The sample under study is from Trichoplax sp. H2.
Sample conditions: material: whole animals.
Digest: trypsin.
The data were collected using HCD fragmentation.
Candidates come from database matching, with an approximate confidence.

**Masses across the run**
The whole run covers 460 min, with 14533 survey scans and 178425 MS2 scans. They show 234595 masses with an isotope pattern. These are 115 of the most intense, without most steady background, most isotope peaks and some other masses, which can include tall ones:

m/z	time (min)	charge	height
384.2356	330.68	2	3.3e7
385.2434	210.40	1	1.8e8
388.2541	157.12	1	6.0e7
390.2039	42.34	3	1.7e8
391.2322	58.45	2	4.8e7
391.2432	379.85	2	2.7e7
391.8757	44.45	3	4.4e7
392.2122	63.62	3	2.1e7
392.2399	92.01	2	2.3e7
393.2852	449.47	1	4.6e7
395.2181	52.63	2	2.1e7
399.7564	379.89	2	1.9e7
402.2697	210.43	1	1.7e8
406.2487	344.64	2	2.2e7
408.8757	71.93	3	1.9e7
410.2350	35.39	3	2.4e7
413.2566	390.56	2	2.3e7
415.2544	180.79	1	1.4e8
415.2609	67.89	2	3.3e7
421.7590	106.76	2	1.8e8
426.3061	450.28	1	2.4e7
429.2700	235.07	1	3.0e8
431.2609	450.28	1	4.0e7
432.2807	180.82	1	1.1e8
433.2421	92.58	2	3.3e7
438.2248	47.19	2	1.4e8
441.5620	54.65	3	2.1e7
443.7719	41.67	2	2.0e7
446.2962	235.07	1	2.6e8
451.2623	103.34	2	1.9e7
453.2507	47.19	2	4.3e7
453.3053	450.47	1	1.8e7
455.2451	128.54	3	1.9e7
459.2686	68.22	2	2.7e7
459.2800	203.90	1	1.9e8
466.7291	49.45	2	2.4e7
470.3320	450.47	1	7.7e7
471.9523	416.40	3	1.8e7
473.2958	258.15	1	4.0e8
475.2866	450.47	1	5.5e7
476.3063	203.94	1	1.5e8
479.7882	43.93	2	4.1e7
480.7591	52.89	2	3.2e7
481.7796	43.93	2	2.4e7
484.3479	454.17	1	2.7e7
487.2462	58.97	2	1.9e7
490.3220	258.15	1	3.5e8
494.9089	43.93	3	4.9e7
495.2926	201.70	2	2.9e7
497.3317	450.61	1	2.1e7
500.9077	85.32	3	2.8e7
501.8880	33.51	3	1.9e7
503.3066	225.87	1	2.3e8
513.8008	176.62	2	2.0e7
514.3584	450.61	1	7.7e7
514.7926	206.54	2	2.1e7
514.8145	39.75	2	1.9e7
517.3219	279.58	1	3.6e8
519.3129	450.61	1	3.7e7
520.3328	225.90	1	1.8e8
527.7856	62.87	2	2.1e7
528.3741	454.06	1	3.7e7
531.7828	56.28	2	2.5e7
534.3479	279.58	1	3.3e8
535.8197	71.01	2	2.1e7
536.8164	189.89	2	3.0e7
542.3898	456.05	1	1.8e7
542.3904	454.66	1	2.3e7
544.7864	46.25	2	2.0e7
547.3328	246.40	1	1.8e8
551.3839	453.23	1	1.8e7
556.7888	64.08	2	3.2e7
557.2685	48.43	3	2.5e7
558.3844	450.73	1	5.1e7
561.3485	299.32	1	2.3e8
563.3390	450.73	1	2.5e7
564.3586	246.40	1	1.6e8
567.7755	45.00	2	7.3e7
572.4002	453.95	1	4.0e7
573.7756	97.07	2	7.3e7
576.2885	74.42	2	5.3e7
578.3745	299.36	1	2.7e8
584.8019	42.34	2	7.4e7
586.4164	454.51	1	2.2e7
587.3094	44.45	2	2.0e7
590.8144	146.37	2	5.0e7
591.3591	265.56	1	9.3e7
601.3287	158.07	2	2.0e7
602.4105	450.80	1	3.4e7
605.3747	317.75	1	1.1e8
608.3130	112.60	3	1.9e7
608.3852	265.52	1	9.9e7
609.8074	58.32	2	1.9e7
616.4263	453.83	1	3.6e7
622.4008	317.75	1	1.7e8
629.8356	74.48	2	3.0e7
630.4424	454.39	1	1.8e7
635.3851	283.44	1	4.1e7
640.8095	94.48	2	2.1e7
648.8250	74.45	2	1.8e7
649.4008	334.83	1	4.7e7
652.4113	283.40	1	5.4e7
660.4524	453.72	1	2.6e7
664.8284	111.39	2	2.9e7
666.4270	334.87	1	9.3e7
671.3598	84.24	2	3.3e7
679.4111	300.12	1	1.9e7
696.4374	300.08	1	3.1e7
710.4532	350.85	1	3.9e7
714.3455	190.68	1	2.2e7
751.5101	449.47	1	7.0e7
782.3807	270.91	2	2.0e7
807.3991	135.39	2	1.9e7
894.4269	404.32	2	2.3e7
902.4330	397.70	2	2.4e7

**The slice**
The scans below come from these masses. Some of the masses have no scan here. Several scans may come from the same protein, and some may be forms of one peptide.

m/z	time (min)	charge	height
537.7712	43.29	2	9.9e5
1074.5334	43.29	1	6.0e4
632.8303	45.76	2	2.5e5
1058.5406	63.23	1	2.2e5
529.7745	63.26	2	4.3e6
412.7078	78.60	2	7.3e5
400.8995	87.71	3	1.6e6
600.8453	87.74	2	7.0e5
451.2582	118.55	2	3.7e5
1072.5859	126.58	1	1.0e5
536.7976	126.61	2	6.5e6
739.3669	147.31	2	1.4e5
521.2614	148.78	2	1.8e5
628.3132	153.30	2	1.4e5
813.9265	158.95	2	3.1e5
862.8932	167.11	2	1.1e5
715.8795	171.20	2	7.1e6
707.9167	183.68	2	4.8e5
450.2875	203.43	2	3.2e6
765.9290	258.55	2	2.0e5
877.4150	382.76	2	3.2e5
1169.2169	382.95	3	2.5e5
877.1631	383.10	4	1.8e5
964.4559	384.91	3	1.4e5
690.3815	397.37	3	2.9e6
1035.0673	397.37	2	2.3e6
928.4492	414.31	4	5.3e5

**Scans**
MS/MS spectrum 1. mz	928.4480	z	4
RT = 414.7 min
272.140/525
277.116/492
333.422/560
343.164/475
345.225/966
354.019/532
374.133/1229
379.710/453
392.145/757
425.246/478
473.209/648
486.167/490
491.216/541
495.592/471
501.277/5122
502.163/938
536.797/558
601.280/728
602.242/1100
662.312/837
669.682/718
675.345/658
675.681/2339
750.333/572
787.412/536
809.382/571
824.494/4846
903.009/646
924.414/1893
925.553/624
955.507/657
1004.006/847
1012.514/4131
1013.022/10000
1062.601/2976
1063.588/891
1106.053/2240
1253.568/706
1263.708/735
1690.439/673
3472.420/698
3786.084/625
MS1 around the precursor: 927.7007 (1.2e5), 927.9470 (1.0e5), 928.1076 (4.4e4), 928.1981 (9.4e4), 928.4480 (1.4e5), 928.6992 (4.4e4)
Sequences that fit:
* EFDVEFFELN[+0.9840]DLWPEC[+57.0215]DFITVHTPLIPQTR selected as M+2 (confidence 0.55)
* EFDVEFFELNDLWPEC[+57.0215]DFITVHTPLIPQTR selected as M+3 (confidence 0.30)
The 1 Da shift has two readings: isotope or deamidation.
From: D-3-phosphoglycerate dehydrogenase (TRIADDRAFT_37449, B3RTC6, Trichoplax adhaerens)
Annotation, assuming the first: b2 at 277.116 | b3-H2O at 374.133 | b3 at 392.145 | b4 at 491.216 | y4 at 501.277 | b5-H2O at 602.242 | y17+++ at 675.345 | y17+++ iso1 at 675.681 | y7 at 824.494 | y8 at 925.553 | y17-NH3++ at 1004.006 | y17++ at 1012.514 | y17++ iso1 at 1013.022 | y9 at 1062.601

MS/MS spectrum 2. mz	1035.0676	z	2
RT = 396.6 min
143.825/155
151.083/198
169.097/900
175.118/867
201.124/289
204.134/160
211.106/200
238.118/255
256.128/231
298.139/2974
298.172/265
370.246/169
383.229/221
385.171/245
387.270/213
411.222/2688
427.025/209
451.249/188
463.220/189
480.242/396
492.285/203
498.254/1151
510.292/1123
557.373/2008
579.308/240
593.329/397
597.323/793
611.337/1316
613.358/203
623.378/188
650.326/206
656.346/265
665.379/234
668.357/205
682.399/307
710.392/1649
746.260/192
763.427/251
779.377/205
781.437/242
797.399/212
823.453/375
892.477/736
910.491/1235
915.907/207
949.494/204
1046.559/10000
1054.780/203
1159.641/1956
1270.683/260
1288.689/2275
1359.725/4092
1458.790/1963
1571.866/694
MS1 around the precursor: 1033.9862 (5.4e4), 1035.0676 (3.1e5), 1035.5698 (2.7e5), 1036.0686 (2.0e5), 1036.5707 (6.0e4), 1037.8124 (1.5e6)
Sequences that fit:
* LSPAELVAEIPNYDGLIVR (confidence 0.99)
From: D-3-phosphoglycerate dehydrogenase (TRIADDRAFT_37449, B3RTC6, Trichoplax adhaerens)
Annotation: int(PA) at 169.097 | y1 at 175.118 | b2 at 201.124 | int(SPA-H2O) at 238.118 | int(SPA) at 256.128 | int(PAE) at 298.139 | b3 at 298.172 | y3-NH3 at 370.246 | int(SPAE) at 385.171 | y3 at 387.270 | int(PAEL) at 411.222 | b5-H2O at 480.242 | b5 at 498.254 | int(PAELV) at 510.292 | y5 at 557.373 | b6-H2O at 593.329 | b6 at 611.337 | b8-H2O at 763.427 | b8 at 781.437 | b9-H2O at 892.477 | b9 at 910.491 | y8 at 949.494 | y9 at 1046.559 | y10 at 1159.641 | y11-H2O at 1270.683 | y11 at 1288.689 | y12 at 1359.725 | y13 at 1458.790 | y14 at 1571.866

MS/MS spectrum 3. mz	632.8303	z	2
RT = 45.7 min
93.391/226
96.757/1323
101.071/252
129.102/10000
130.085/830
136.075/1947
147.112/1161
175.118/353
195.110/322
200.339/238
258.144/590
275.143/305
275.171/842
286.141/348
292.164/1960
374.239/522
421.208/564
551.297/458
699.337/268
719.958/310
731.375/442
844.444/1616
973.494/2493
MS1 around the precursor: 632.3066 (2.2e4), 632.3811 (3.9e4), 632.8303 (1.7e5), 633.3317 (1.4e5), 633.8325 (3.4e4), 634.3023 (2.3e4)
Sequences that fit:
* YKELQNDVQK (confidence 0.99)
From: Prefoldin subunit 6 (TRIADDRAFT_53348, B3RNZ6, Trichoplax adhaerens)
Annotation: imm Q at 101.071 | y1-H2O at 129.102 | y1-NH3 at 130.085 | imm Y at 136.075 | y1 at 147.112 | y2-NH3 at 258.144 | b2-NH3 at 275.143 | y2 at 275.171 | b2 at 292.164 | y3 at 374.239 | b3 at 421.208 | y9++ at 551.297 | y6 at 731.375 | y7 at 844.444 | y8 at 973.494

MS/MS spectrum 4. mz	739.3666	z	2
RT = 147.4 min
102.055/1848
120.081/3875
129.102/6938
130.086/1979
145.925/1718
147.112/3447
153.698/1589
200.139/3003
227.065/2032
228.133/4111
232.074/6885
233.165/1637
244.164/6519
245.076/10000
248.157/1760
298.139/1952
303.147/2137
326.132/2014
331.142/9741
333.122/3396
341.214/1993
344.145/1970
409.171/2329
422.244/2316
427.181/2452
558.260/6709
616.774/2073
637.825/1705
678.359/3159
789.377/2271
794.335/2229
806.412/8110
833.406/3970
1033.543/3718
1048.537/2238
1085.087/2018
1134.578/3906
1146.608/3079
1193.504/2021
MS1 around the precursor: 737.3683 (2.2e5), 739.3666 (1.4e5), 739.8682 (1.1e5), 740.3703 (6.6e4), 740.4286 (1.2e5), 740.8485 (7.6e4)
Sequences that fit:
* EDVTNLQQQFQK (confidence 0.99)
From: Prefoldin subunit 6 (TRIADDRAFT_53348, B3RNZ6, Trichoplax adhaerens)
Annotation: a1 at 102.055 | imm F at 120.081 | y1-H2O at 129.102 | y1-NH3 at 130.086 | y1 at 147.112 | b2-H2O at 227.065 | b2 at 245.076 | b3-H2O at 326.132 | b3 at 344.145 | y3 at 422.244 | b4-H2O at 427.181 | y5 at 678.359 | y6-NH3 at 789.377 | y6 at 806.412 | y8 at 1033.543 | y9 at 1134.578

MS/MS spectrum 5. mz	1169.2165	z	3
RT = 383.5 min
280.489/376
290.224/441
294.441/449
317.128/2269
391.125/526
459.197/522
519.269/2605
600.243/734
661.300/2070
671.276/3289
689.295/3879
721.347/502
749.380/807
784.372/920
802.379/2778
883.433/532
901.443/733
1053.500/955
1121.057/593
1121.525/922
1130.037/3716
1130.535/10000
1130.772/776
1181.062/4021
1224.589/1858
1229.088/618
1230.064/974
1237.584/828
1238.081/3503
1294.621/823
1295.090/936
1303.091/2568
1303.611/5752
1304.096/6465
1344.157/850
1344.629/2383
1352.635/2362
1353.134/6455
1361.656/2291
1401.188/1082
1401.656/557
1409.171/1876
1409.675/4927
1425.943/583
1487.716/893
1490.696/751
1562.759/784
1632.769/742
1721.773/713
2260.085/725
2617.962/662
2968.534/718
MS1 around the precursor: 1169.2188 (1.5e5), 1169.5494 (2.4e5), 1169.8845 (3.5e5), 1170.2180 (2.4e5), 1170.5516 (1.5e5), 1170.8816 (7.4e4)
Sequences that fit:
* AATEC[+57.0215]GVIVMNTPGGNTLSAAEHTC[+57.0215]TLMVC[+57.0215]LAR (confidence 0.90)
From: D-3-phosphoglycerate dehydrogenase (TRIADDRAFT_37449, B3RTC6, Trichoplax adhaerens)
Annotation: int(C[+57.0215]GV) at 317.128 | int(TEC[+57.0215]) at 391.125 | y4 at 519.269 | a7 at 661.300 | b7-H2O at 671.276 | b7 at 689.295 | y6 at 749.380 | b8-H2O at 784.372 | b8 at 802.379 | b9-H2O at 883.433 | b9 at 901.443 | y21-NH3++ at 1121.525 | y21++ at 1130.037 | y10 at 1224.589 | y23-NH3++ at 1229.088 | y23++ at 1237.584 | y24++ at 1303.091 | b13 at 1344.629 | y25++ at 1352.635 | y25++ iso1 at 1353.134 | y11 at 1361.656 | b14 at 1401.656 | y26++ at 1409.171 | y26++ iso1 at 1409.675 | y12 at 1490.696 | y14 at 1632.769

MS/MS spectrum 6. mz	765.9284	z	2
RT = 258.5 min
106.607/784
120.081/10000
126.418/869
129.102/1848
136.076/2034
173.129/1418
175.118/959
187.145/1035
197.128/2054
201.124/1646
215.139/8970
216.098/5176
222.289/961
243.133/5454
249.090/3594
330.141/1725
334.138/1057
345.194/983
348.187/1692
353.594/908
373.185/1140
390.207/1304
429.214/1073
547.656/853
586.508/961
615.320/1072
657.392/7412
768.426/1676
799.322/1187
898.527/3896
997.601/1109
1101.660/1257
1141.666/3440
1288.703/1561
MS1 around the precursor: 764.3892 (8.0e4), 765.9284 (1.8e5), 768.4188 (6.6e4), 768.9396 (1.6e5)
Sequences that fit:
* EIFGSVIQPVINSK (confidence 0.90)
From: Ras-GAP domain-containing protein (TRIADDRAFT_37304, B3RR54, Trichoplax adhaerens)
Annotation: imm F at 120.081 | y1-H2O at 129.102 | int(PV) at 197.128 | a2 at 215.139 | b2 at 243.133 | y3 at 348.187 | b3 at 390.207 | b4-H2O at 429.214 | b6-H2O at 615.320 | y6 at 657.392 | y7-NH3 at 768.426 | y8 at 898.527 | y9 at 997.601 | y11 at 1141.666 | y12 at 1288.703

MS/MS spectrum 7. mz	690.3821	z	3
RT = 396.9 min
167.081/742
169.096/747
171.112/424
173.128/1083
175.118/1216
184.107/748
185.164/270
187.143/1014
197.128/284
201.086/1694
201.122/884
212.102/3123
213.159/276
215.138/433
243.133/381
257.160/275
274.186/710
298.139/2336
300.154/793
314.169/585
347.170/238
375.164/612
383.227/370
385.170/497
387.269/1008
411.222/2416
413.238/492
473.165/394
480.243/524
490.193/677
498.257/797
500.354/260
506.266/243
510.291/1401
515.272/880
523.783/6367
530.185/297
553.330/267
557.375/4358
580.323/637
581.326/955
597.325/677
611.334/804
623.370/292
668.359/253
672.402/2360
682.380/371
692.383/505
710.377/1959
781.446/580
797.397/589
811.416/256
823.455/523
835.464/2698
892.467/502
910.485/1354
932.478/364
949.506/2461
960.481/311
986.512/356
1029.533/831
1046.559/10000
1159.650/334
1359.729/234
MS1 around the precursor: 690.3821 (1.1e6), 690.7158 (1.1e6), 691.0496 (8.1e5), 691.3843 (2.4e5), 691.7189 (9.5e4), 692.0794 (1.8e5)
The same neutral mass as scan 2, in a different charge state and at about the same time. The peaks in common include scan 2's b9, y1, y3, y5, y8, y9, y10 and y12.
Sequences that fit:
* LSPAELVAEIPNYDGLIVR (confidence 0.99)
From: D-3-phosphoglycerate dehydrogenase (TRIADDRAFT_37449, B3RTC6, Trichoplax adhaerens)
Annotation: int(PA) at 169.096 | int(VA) at 171.112 | a2 at 173.128 | y1 at 175.118 | int(PN-CO) at 184.107 | int(LV-CO) at 185.164 | int(AE) at 201.086 | b2 at 201.122 | int(PN) at 212.102 | int(LV) at 213.159 | int(EL-CO) at 215.138 | int(EL) at 243.133 | y2-NH3 at 257.160 | y2 at 274.186 | int(PAE) at 298.139 | int(VAE) at 300.154 | int(AEL) at 314.169 | int(PNY) at 375.164 | int(SPAE) at 385.170 | y3 at 387.269 | int(PAEL) at 411.222 | int(AELV) at 413.238 | b5-H2O at 480.243 | int(PNYD) at 490.193 | b5 at 498.257 | y4 at 500.354 | int(PAELV) at 510.291 | y9-NH3++ at 515.272 | y9++ at 523.783 | y5 at 557.375 | y10++ at 580.323 | int(PAELVA) at 581.326 | b6 at 611.334 | y6 at 672.402 | b8 at 781.446 | y7 at 835.464 | b9-H2O at 892.467 | b9 at 910.485 | y8-NH3 at 932.478 | y8 at 949.506 | y9-NH3 at 1029.533 | y9 at 1046.559 | y10 at 1159.650 | y12 at 1359.729

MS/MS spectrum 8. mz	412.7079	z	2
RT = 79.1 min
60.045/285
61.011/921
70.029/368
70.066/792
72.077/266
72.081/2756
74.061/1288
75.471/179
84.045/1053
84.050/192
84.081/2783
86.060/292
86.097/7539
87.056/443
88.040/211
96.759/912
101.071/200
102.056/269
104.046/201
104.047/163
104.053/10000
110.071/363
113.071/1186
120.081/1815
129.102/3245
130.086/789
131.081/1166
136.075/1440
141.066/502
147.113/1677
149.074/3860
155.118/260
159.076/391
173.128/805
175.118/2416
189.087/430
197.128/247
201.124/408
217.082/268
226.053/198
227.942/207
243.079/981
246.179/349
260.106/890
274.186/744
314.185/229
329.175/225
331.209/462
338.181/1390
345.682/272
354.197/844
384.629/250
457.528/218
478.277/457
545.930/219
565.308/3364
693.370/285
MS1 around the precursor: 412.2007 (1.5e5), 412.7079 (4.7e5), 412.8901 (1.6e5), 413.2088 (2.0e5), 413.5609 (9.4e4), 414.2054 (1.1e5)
Sequences that fit:
* MQSFGVR (confidence 0.99)
From: D-3-phosphoglycerate dehydrogenase (TRIADDRAFT_37449, B3RTC6, Trichoplax adhaerens)
Annotation: imm S at 60.045 | imm V at 72.081 | imm Q-NH3 at 84.045 | imm Q at 101.071 | imm M at 104.053 | imm F at 120.081 | y1 at 175.118 | b2-NH3 at 243.079 | b2 at 260.106 | y2 at 274.186 | y3-NH3 at 314.185 | y3 at 331.209 | y6-H2O++ at 338.181 | y4 at 478.277 | y5 at 565.308 | y6 at 693.370

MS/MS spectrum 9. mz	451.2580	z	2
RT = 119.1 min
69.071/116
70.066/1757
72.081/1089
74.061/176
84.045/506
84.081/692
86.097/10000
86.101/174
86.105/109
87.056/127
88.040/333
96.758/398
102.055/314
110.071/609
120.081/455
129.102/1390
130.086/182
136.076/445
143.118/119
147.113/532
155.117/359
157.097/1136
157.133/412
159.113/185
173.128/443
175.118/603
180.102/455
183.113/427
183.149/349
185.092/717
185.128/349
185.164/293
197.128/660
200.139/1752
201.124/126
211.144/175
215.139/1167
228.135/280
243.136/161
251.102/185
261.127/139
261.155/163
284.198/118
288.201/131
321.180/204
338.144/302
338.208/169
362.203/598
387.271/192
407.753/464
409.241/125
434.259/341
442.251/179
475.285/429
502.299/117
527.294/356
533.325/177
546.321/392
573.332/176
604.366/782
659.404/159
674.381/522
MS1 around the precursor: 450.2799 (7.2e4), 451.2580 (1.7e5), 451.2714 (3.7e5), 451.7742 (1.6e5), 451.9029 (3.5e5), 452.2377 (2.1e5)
Sequences that fit:
* NLTADVIR (confidence 0.99)
From: Ras-GAP domain-containing protein (TRIADDRAFT_37304, B3RR54, Trichoplax adhaerens)
Annotation: imm V at 72.081 | imm T at 74.061 | imm L/I at 86.097 | a1 at 87.056 | imm D at 88.040 | y1 at 175.118 | int(LT-H2O) at 197.128 | a2 at 200.139 | int(LT) at 215.139 | b2 at 228.135 | y4-NH3++ at 243.136 | y2 at 288.201 | y3 at 387.271 | precursor-H2O++ at 442.251 | y4 at 502.299 | y5 at 573.332 | y6 at 674.381

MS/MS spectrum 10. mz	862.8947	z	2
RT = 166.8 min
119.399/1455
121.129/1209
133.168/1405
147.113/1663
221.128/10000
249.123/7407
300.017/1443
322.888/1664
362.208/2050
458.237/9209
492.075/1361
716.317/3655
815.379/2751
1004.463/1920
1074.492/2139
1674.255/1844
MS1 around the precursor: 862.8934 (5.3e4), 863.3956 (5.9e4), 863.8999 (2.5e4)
Sequences that fit:
* TFLC[+57.0215]EASTVEEPGER (confidence 0.90)
From: Ras-GAP domain-containing protein (TRIADDRAFT_37304, B3RR54, Trichoplax adhaerens)
Annotation: a2 at 221.128 | b2 at 249.123 | b3 at 362.208 | y4 at 458.237 | y6 at 716.317 | y7 at 815.379 | y10 at 1074.492

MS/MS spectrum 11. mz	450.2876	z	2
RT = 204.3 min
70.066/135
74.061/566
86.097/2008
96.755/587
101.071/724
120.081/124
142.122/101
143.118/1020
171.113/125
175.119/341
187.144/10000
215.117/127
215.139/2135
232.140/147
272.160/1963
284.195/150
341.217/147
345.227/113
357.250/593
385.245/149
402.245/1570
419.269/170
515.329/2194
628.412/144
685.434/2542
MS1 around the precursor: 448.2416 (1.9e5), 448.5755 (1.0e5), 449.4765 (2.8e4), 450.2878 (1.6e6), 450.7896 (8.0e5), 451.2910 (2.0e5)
Sequences that fit:
* TLGIIGLGR (confidence 0.99)
From: D-3-phosphoglycerate dehydrogenase (TRIADDRAFT_37449, B3RTC6, Trichoplax adhaerens)
Annotation: a1 at 74.061 | imm L/I at 86.097 | int(LG-CO) at 143.118 | int(LG) at 171.113 | y1 at 175.119 | a2 at 187.144 | y2-NH3 at 215.117 | b2 at 215.139 | y2 at 232.140 | b3 at 272.160 | int(LGI) at 284.195 | int(GIIG) at 341.217 | y3 at 345.227 | a4 at 357.250 | b4 at 385.245 | y4 at 402.245 | y5 at 515.329 | y6 at 628.412 | y7 at 685.434

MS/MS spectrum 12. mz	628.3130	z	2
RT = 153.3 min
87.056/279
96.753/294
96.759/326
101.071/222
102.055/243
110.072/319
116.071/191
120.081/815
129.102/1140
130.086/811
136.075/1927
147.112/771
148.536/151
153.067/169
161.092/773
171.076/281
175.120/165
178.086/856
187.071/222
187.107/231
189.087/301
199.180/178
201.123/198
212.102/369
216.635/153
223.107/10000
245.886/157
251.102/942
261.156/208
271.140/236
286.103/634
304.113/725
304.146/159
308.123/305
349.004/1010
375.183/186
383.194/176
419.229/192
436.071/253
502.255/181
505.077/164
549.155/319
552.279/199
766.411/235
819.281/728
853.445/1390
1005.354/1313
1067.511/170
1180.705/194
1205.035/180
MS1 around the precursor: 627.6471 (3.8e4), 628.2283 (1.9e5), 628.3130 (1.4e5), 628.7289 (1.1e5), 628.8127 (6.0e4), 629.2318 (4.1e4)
Sequences that fit:
* TSDVSSLFNGTK (confidence 0.99)
From: Ras-GAP domain-containing protein (TRIADDRAFT_37304, B3RR54, Trichoplax adhaerens)
Annotation: imm N at 87.056 | imm F at 120.081 | y1-H2O at 129.102 | y1-NH3 at 130.086 | y1 at 147.112 | a2 at 161.092 | b2-H2O at 171.076 | b2 at 189.087 | b3-H2O at 286.103 | b3 at 304.113 | y4 at 419.229 | y7 at 766.411 | y8 at 853.445

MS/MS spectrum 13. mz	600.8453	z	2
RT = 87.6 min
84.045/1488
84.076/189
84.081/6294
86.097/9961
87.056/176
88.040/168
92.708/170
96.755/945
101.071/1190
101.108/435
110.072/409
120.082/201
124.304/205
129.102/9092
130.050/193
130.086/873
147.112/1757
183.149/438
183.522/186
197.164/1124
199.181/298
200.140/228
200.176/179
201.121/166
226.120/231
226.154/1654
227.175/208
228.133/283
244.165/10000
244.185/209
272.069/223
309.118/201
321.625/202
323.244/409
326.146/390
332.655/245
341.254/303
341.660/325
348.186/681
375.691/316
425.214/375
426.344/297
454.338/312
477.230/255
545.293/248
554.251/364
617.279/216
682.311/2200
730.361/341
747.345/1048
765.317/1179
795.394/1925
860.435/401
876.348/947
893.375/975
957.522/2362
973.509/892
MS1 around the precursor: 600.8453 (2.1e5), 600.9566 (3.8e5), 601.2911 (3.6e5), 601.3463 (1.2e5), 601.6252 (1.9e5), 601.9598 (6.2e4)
Sequences that fit:
* KVLISDSVDPK (confidence 0.99)
From: D-3-phosphoglycerate dehydrogenase (TRIADDRAFT_37449, B3RTC6, Trichoplax adhaerens)
Annotation: imm K-NH3 at 84.081 | imm L/I at 86.097 | imm D at 88.040 | a1 at 101.108 | y1-H2O at 129.102 | y1-NH3 at 130.086 | y1 at 147.112 | int(LI-CO) at 199.181 | a2 at 200.176 | int(IS) at 201.121 | y2-H2O at 226.154 | int(LI) at 227.175 | y2 at 244.165 | b3-H2O at 323.244 | b3 at 341.254 | a4 at 426.344 | b4 at 454.338 | y5 at 545.293 | y7 at 747.345 | y8 at 860.435 | b9 at 957.522 | y9 at 973.509

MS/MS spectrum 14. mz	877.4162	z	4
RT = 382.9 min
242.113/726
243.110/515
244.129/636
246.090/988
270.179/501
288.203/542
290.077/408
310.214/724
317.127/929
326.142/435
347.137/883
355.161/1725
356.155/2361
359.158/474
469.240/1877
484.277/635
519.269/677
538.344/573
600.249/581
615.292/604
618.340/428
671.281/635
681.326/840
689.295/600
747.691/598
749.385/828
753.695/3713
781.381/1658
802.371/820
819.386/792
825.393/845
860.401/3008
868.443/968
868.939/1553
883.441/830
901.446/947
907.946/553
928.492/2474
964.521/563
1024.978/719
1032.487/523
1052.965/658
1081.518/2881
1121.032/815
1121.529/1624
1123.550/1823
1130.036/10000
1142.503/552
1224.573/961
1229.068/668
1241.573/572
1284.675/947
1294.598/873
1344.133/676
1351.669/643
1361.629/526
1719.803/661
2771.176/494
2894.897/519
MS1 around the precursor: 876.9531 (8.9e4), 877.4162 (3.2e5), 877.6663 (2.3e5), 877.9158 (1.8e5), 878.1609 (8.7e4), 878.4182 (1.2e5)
Sequences that fit:
* AATEC[+57.0215]GVIVMNTPGGNTLSAAEHTC[+57.0215]TLMVC[+57.0215]LAR selected as M+1 (confidence 0.90)
From: D-3-phosphoglycerate dehydrogenase (TRIADDRAFT_37449, B3RTC6, Trichoplax adhaerens)
Annotation: b3 at 244.129 | int(MN) at 246.090 | int(GVI) at 270.179 | int(C[+57.0215]GV) at 317.127 | int(MNT) at 347.137 | b4-H2O at 355.161 | int(SAAE) at 359.158 | y4 at 519.269 | y5 at 618.340 | b7-H2O at 671.281 | y11++ at 681.326 | b7 at 689.295 | y6 at 749.385 | y21+++ at 753.695 | y13++ at 781.381 | b8 at 802.371 | y23+++ at 825.393 | y15++ at 860.401 | b9-H2O at 883.441 | b9 at 901.446 | y16-H2O++ at 907.946 | b10 at 1032.487 | y20++ at 1081.518 | y21-H2O++ at 1121.032 | y21-NH3++ at 1121.529 | y9 at 1123.550 | y21++ at 1130.036 | y10 at 1224.573 | y23-NH3++ at 1229.068 | y24-NH3++ at 1294.598 | y25-NH3++ at 1344.133 | y11 at 1361.629 | y15 at 1719.803

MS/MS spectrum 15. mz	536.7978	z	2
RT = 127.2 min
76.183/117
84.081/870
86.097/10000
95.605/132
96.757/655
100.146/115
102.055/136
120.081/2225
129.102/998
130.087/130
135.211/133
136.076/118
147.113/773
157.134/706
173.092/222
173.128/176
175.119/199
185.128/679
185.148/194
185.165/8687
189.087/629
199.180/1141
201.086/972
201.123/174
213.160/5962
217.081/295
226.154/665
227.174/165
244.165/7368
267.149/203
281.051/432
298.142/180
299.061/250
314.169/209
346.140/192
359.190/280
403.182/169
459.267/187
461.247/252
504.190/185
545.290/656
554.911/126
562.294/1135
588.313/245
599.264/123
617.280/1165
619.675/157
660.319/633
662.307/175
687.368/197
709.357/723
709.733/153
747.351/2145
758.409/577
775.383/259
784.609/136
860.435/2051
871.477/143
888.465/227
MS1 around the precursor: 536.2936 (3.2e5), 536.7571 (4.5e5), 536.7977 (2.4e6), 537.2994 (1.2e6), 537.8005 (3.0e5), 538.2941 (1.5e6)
Relative to scan 13, this peptide measures about 128.09 Da lighter. Recurring here: that scan's y1, y2, y5, y7 and y8. Shifted by that mass: scan 13's b3 to 213.160 (b2 here).
Sequences that fit:
* VLISDSVDPK (confidence 0.99)
From: D-3-phosphoglycerate dehydrogenase (TRIADDRAFT_37449, B3RTC6, Trichoplax adhaerens)
Annotation: imm K-NH3 at 84.081 | imm L/I at 86.097 | y1-H2O at 129.102 | y1-NH3 at 130.087 | y1 at 147.113 | int(IS-CO) at 173.128 | a2 at 185.165 | int(LI-CO) at 199.180 | int(IS) at 201.123 | b2 at 213.160 | y2-H2O at 226.154 | int(LI) at 227.174 | y2 at 244.165 | y3 at 359.190 | int(ISDS) at 403.182 | y5 at 545.290 | y6 at 660.319 | y7 at 747.351 | y8 at 860.435
Likely also present: AEIAVEGLNR (2+), giving y1 at 175.119 | b2 at 201.086 | b3 at 314.169 | y4 at 459.267 | y5 at 588.313 | y7 at 758.409

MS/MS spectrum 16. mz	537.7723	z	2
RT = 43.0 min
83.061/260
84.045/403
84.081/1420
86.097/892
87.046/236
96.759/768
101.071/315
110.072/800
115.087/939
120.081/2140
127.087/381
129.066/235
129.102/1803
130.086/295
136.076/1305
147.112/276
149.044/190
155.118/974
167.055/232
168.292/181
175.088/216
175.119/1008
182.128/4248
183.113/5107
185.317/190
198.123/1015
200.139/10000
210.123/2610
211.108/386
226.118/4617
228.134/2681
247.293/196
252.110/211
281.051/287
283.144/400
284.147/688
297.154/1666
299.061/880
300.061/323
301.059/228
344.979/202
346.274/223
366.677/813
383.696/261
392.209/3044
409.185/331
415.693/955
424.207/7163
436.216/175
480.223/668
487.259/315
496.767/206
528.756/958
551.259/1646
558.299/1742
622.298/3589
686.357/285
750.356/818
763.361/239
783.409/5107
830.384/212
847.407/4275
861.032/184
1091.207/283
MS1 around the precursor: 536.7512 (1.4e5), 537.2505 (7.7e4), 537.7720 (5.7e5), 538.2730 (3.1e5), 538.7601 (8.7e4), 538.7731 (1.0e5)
Sequences that fit:
* QVPQAAASM[+15.9949]R (confidence 0.99)
From: D-3-phosphoglycerate dehydrogenase (TRIADDRAFT_37449, B3RTC6, Trichoplax adhaerens)
Annotation: imm Q-NH3 at 84.045 | a1 at 101.071 | y1 at 175.119 | int(PQ-CO) at 198.123 | a2 at 200.139 | b2-H2O at 210.123 | b2-NH3 at 211.108 | int(PQ) at 226.118 | b2 at 228.134 | int(PQA) at 297.154 | y7-H2O++ at 366.677 | y8-CH4SO++ at 392.209 | y3 at 409.185 | y8-NH3++ at 415.693 | y8++ at 424.207 | b4-NH3 at 436.216 | y4 at 480.223 | y5-CH4SO at 487.259 | y5 at 551.259 | y6-CH4SO at 558.299 | y6 at 622.298 | y7-CH4SO at 686.357 | y7 at 750.356 | y8-CH4SO at 783.409 | y8-NH3 at 830.384 | y8 at 847.407

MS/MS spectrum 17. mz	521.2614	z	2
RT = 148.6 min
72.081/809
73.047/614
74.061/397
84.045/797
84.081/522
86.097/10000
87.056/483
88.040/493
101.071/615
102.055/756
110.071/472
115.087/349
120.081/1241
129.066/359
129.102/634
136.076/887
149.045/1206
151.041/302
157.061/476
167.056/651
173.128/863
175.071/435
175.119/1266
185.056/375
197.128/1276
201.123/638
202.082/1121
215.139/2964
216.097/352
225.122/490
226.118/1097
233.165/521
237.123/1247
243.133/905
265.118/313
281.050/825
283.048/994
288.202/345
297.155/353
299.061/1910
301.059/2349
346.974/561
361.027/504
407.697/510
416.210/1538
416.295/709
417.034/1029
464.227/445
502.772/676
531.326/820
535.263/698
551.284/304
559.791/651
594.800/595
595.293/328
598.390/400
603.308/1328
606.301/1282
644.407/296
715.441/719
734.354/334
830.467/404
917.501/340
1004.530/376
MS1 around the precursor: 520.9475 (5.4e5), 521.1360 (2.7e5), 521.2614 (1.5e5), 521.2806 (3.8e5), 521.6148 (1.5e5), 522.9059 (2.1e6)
Sequences that fit:
* [-17.0265]-QVPQAAASMR (confidence 0.90)
From: D-3-phosphoglycerate dehydrogenase (TRIADDRAFT_37449, B3RTC6, Trichoplax adhaerens)
Annotation: imm V at 72.081 | a1 at 84.045 | imm Q at 101.071 | y1 at 175.119 | y8-NH3++ at 407.697 | y8++ at 416.210 | y4 at 464.227 | y5 at 535.263 | y6 at 606.301 | y7 at 734.354

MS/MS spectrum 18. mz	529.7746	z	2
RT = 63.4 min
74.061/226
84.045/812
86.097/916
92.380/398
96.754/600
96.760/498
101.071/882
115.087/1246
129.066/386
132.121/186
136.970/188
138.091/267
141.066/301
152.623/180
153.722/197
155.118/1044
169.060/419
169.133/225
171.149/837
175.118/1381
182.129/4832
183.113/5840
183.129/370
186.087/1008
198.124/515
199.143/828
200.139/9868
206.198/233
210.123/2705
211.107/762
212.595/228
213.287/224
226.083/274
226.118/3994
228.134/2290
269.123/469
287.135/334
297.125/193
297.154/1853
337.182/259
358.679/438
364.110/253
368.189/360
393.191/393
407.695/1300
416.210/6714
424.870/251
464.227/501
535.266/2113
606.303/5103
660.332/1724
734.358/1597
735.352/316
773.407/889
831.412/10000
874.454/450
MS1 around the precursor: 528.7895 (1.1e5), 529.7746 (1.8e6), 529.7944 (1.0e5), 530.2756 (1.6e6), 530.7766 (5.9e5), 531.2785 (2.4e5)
Compared with scan 16, this peptide measures about 16.00 Da lighter. Shared peaks include that scan's b2 and y1. Shifted by that mass: scan 16's y3 to 393.191, y4 to 464.227, y5 to 535.266, y6 to 606.303, y7 to 734.358.
Sequences that fit:
* QVPQAAASMR (confidence 0.99)
From: D-3-phosphoglycerate dehydrogenase (TRIADDRAFT_37449, B3RTC6, Trichoplax adhaerens)
Annotation: imm Q-NH3 at 84.045 | a1 at 101.071 | y1 at 175.118 | int(PQ-CO) at 198.124 | a2 at 200.139 | b2-H2O at 210.123 | b2-NH3 at 211.107 | int(PQ) at 226.118 | b2 at 228.134 | int(PQA) at 297.154 | y7-H2O++ at 358.679 | int(PQAA) at 368.189 | y3 at 393.191 | y8-NH3++ at 407.695 | y8++ at 416.210 | y4 at 464.227 | y5 at 535.266 | y6 at 606.303 | y7 at 734.358 | y8 at 831.412

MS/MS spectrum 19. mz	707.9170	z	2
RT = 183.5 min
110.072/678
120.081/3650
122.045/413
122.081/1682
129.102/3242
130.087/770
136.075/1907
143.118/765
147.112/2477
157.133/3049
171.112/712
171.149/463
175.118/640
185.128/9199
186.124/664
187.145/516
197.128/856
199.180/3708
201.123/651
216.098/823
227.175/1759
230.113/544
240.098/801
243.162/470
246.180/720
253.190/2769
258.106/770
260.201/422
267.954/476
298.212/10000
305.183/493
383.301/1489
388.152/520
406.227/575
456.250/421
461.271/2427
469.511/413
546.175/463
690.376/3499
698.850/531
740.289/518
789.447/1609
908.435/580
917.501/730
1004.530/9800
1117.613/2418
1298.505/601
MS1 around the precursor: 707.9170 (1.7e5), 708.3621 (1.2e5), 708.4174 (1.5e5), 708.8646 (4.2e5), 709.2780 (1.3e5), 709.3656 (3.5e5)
Sequences that fit:
* IALISQVTQSQVK (confidence 0.99)
From: Ras-GAP domain-containing protein (TRIADDRAFT_37304, B3RR54, Trichoplax adhaerens)
Annotation: y1-H2O at 129.102 | y1-NH3 at 130.087 | y1 at 147.112 | a2 at 157.133 | b2 at 185.128 | int(LI-CO) at 199.180 | int(IS) at 201.123 | int(SQ) at 216.098 | int(LI) at 227.175 | int(TQ) at 230.113 | y2 at 246.180 | b3 at 298.212 | y4 at 461.271 | y6 at 690.376 | y7 at 789.447 | y8 at 917.501 | y9 at 1004.530 | y10 at 1117.613

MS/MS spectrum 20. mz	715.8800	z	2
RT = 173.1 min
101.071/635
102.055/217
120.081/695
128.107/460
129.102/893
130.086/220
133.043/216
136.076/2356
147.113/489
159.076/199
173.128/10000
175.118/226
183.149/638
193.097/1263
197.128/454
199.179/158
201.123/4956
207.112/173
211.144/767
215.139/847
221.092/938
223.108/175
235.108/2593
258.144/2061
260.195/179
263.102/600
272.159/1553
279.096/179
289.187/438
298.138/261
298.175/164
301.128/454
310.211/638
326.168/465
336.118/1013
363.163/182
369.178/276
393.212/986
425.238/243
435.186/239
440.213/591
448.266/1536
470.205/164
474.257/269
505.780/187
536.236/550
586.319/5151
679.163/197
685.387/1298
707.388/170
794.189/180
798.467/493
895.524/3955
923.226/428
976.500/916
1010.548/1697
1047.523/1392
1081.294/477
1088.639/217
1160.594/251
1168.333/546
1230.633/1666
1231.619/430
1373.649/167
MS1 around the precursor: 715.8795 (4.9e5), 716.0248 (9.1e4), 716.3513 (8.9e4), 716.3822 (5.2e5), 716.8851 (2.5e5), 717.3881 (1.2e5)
Sequences that fit:
* TVGYDPIVPAEAAK (confidence 0.99)
From: D-3-phosphoglycerate dehydrogenase (TRIADDRAFT_37449, B3RTC6, Trichoplax adhaerens)
Annotation: imm E at 102.055 | y1-H2O at 129.102 | y1-NH3 at 130.086 | imm Y at 136.076 | y1 at 147.113 | a2 at 173.128 | int(PI-CO) at 183.149 | int(GY-CO) at 193.097 | int(VP) at 197.128 | b2 at 201.123 | int(PI) at 211.144 | int(GY) at 221.092 | b3 at 258.144 | y3-NH3 at 272.159 | int(YD) at 279.096 | y3 at 289.187 | int(PAE) at 298.138 | int(PIV) at 310.211 | int(DPI) at 326.168 | int(GYD) at 336.118 | int(PAEA) at 369.178 | int(DPIV) at 425.238 | int(VGYD) at 435.186 | int(PAEAA) at 440.213 | y9++ at 448.266 | y10++ at 505.780 | b5 at 536.236 | y6 at 586.319 | y7 at 685.387 | y8 at 798.467 | y9 at 895.524 | y10 at 1010.548 | y12 at 1230.633

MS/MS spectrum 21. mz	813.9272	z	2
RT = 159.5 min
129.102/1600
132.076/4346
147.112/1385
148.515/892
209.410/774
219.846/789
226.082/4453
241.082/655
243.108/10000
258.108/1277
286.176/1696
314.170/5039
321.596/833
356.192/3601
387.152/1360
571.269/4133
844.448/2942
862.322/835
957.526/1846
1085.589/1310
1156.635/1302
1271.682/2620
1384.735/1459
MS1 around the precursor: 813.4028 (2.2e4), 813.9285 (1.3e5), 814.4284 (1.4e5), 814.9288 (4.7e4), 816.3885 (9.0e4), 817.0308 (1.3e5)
Sequences that fit:
* NQLDAQLNENQIVK (confidence 0.99)
From: Prefoldin subunit 6 (TRIADDRAFT_53348, B3RNZ6, Trichoplax adhaerens)
Annotation: y1-H2O at 129.102 | y1 at 147.112 | b2-NH3 at 226.082 | b2 at 243.108 | b3 at 356.192 | y7 at 844.448 | y8 at 957.526 | y9 at 1085.589 | y10 at 1156.635 | y12 at 1384.735

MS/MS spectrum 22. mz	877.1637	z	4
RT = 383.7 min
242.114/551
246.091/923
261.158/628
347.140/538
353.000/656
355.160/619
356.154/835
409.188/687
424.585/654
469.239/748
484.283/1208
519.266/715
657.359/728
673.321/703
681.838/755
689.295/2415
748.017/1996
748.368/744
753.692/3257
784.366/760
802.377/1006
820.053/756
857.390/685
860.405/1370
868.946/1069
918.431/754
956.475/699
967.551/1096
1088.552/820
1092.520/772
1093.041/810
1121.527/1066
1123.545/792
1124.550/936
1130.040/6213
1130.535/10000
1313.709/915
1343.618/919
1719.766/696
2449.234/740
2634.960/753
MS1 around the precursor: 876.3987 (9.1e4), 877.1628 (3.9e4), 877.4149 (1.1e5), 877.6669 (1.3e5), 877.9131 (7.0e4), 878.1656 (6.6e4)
Same neutral mass as scan 5, at another charge and at about the same time. The peaks in common include scan 5's b7, b8, y4 and y21++.
Sequences that fit:
* AATEC[+57.0215]GVIVMNTPGGNTLSAAEHTC[+57.0215]TLMVC[+57.0215]LAR (confidence 0.60)
From: D-3-phosphoglycerate dehydrogenase (TRIADDRAFT_37449, B3RTC6, Trichoplax adhaerens), if the peptide is right
Annotation: int(MNT) at 347.140 | b4-H2O at 355.160 | y4 at 519.266 | b7 at 689.295 | y21+++ at 753.692 | b8-H2O at 784.366 | b8 at 802.377 | y15++ at 860.405 | y21-NH3++ at 1121.527 | y9 at 1123.545 | y9 iso1 at 1124.550 | y21++ at 1130.040 | y21++ iso1 at 1130.535 | y11-H2O at 1343.618

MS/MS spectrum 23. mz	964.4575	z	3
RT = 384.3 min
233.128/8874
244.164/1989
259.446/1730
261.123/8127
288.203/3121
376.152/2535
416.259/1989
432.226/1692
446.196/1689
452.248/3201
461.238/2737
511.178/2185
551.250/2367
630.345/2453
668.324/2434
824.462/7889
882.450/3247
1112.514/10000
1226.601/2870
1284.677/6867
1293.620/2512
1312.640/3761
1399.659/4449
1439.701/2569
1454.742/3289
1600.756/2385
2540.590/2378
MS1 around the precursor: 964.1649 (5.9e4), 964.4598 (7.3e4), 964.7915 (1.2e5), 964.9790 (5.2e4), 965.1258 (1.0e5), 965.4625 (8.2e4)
Sequences that fit:
* AAINNTFGNESPYLSSIDDTISESFAK (confidence 0.60)
From: Ras-GAP domain-containing protein (TRIADDRAFT_37304, B3RR54, Trichoplax adhaerens), if the peptide is right
Annotation: y4 at 452.248 | int(SPYL) at 461.238 | y6 at 668.324 | y8 at 882.450 | y10 at 1112.514 | y12 at 1312.640 | y13 at 1399.659

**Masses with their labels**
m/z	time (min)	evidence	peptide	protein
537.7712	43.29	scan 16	QVPQAAASM[+15.9949]R	D-3-phosphoglycerate dehydrogenase (B3RTC6)
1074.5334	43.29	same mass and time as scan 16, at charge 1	QVPQAAASM[+15.9949]R	D-3-phosphoglycerate dehydrogenase (B3RTC6)
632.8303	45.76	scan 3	YKELQNDVQK	Prefoldin subunit 6 (B3RNZ6)
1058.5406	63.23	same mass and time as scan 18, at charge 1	QVPQAAASMR	D-3-phosphoglycerate dehydrogenase (B3RTC6)
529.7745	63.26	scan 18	QVPQAAASMR	D-3-phosphoglycerate dehydrogenase (B3RTC6)
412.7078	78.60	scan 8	MQSFGVR	D-3-phosphoglycerate dehydrogenase (B3RTC6)
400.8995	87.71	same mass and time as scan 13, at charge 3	KVLISDSVDPK	D-3-phosphoglycerate dehydrogenase (B3RTC6)
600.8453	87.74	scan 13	KVLISDSVDPK	D-3-phosphoglycerate dehydrogenase (B3RTC6)
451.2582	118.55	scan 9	NLTADVIR	Ras-GAP domain-containing protein (B3RR54)
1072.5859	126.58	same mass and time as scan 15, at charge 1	VLISDSVDPK	D-3-phosphoglycerate dehydrogenase (B3RTC6)
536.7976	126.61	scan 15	VLISDSVDPK	D-3-phosphoglycerate dehydrogenase (B3RTC6)
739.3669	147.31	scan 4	EDVTNLQQQFQK	Prefoldin subunit 6 (B3RNZ6)
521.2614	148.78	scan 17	[-17.0265]-QVPQAAASMR	D-3-phosphoglycerate dehydrogenase (B3RTC6)
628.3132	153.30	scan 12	TSDVSSLFNGTK	Ras-GAP domain-containing protein (B3RR54)
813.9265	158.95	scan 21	NQLDAQLNENQIVK	Prefoldin subunit 6 (B3RNZ6)
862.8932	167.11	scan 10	TFLC[+57.0215]EASTVEEPGER	Ras-GAP domain-containing protein (B3RR54)
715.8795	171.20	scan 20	TVGYDPIVPAEAAK	D-3-phosphoglycerate dehydrogenase (B3RTC6)
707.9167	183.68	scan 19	IALISQVTQSQVK	Ras-GAP domain-containing protein (B3RR54)
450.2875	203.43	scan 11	TLGIIGLGR	D-3-phosphoglycerate dehydrogenase (B3RTC6)
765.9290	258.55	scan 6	EIFGSVIQPVINSK	Ras-GAP domain-containing protein (B3RR54)
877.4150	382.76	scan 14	AATEC[+57.0215]GVIVMNTPGGNTLSAAEHTC[+57.0215]TLMVC[+57.0215]LAR selected as M+1	D-3-phosphoglycerate dehydrogenase (B3RTC6)
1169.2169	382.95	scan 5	AATEC[+57.0215]GVIVMNTPGGNTLSAAEHTC[+57.0215]TLMVC[+57.0215]LAR	D-3-phosphoglycerate dehydrogenase (B3RTC6)
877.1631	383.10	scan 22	AATEC[+57.0215]GVIVMNTPGGNTLSAAEHTC[+57.0215]TLMVC[+57.0215]LAR (uncertain)	D-3-phosphoglycerate dehydrogenase (B3RTC6), if the peptide is right
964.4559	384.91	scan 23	AAINNTFGNESPYLSSIDDTISESFAK (uncertain)	Ras-GAP domain-containing protein (B3RR54), if the peptide is right
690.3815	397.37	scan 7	LSPAELVAEIPNYDGLIVR	D-3-phosphoglycerate dehydrogenase (B3RTC6)
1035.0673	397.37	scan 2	LSPAELVAEIPNYDGLIVR	D-3-phosphoglycerate dehydrogenase (B3RTC6)
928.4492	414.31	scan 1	EFDVEFFELN[+0.9840]DLWPEC[+57.0215]DFITVHTPLIPQTR selected as M+2 (uncertain)	D-3-phosphoglycerate dehydrogenase (B3RTC6)

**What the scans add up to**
- Scans 1, 2, 5, 7, 8, 11, 13, 14, 15, 16, 17, 18 and 20: 9 peptides of D-3-phosphoglycerate dehydrogenase (TRIADDRAFT_37449, B3RTC6, Trichoplax adhaerens). These scans cover residues 6-16, 34-52, 85-127, 145-153 and 162-212 of its 520 residues. Scan 22 may belong here too.
- Scans 3, 4 and 21: 3 peptides of Prefoldin subunit 6 (TRIADDRAFT_53348, B3RNZ6, Trichoplax adhaerens). These scans cover residues 23-32, 38-51 and 113-124 of its 133 residues.
- Scans 6, 9, 10, 12 and 19: 5 peptides of Ras-GAP domain-containing protein (TRIADDRAFT_37304, B3RR54, Trichoplax adhaerens). These scans cover residues 1020-1033, 1212-1226, 1334-1353 and 1387-1399 of its 1612 residues. Scan 23 may belong here too.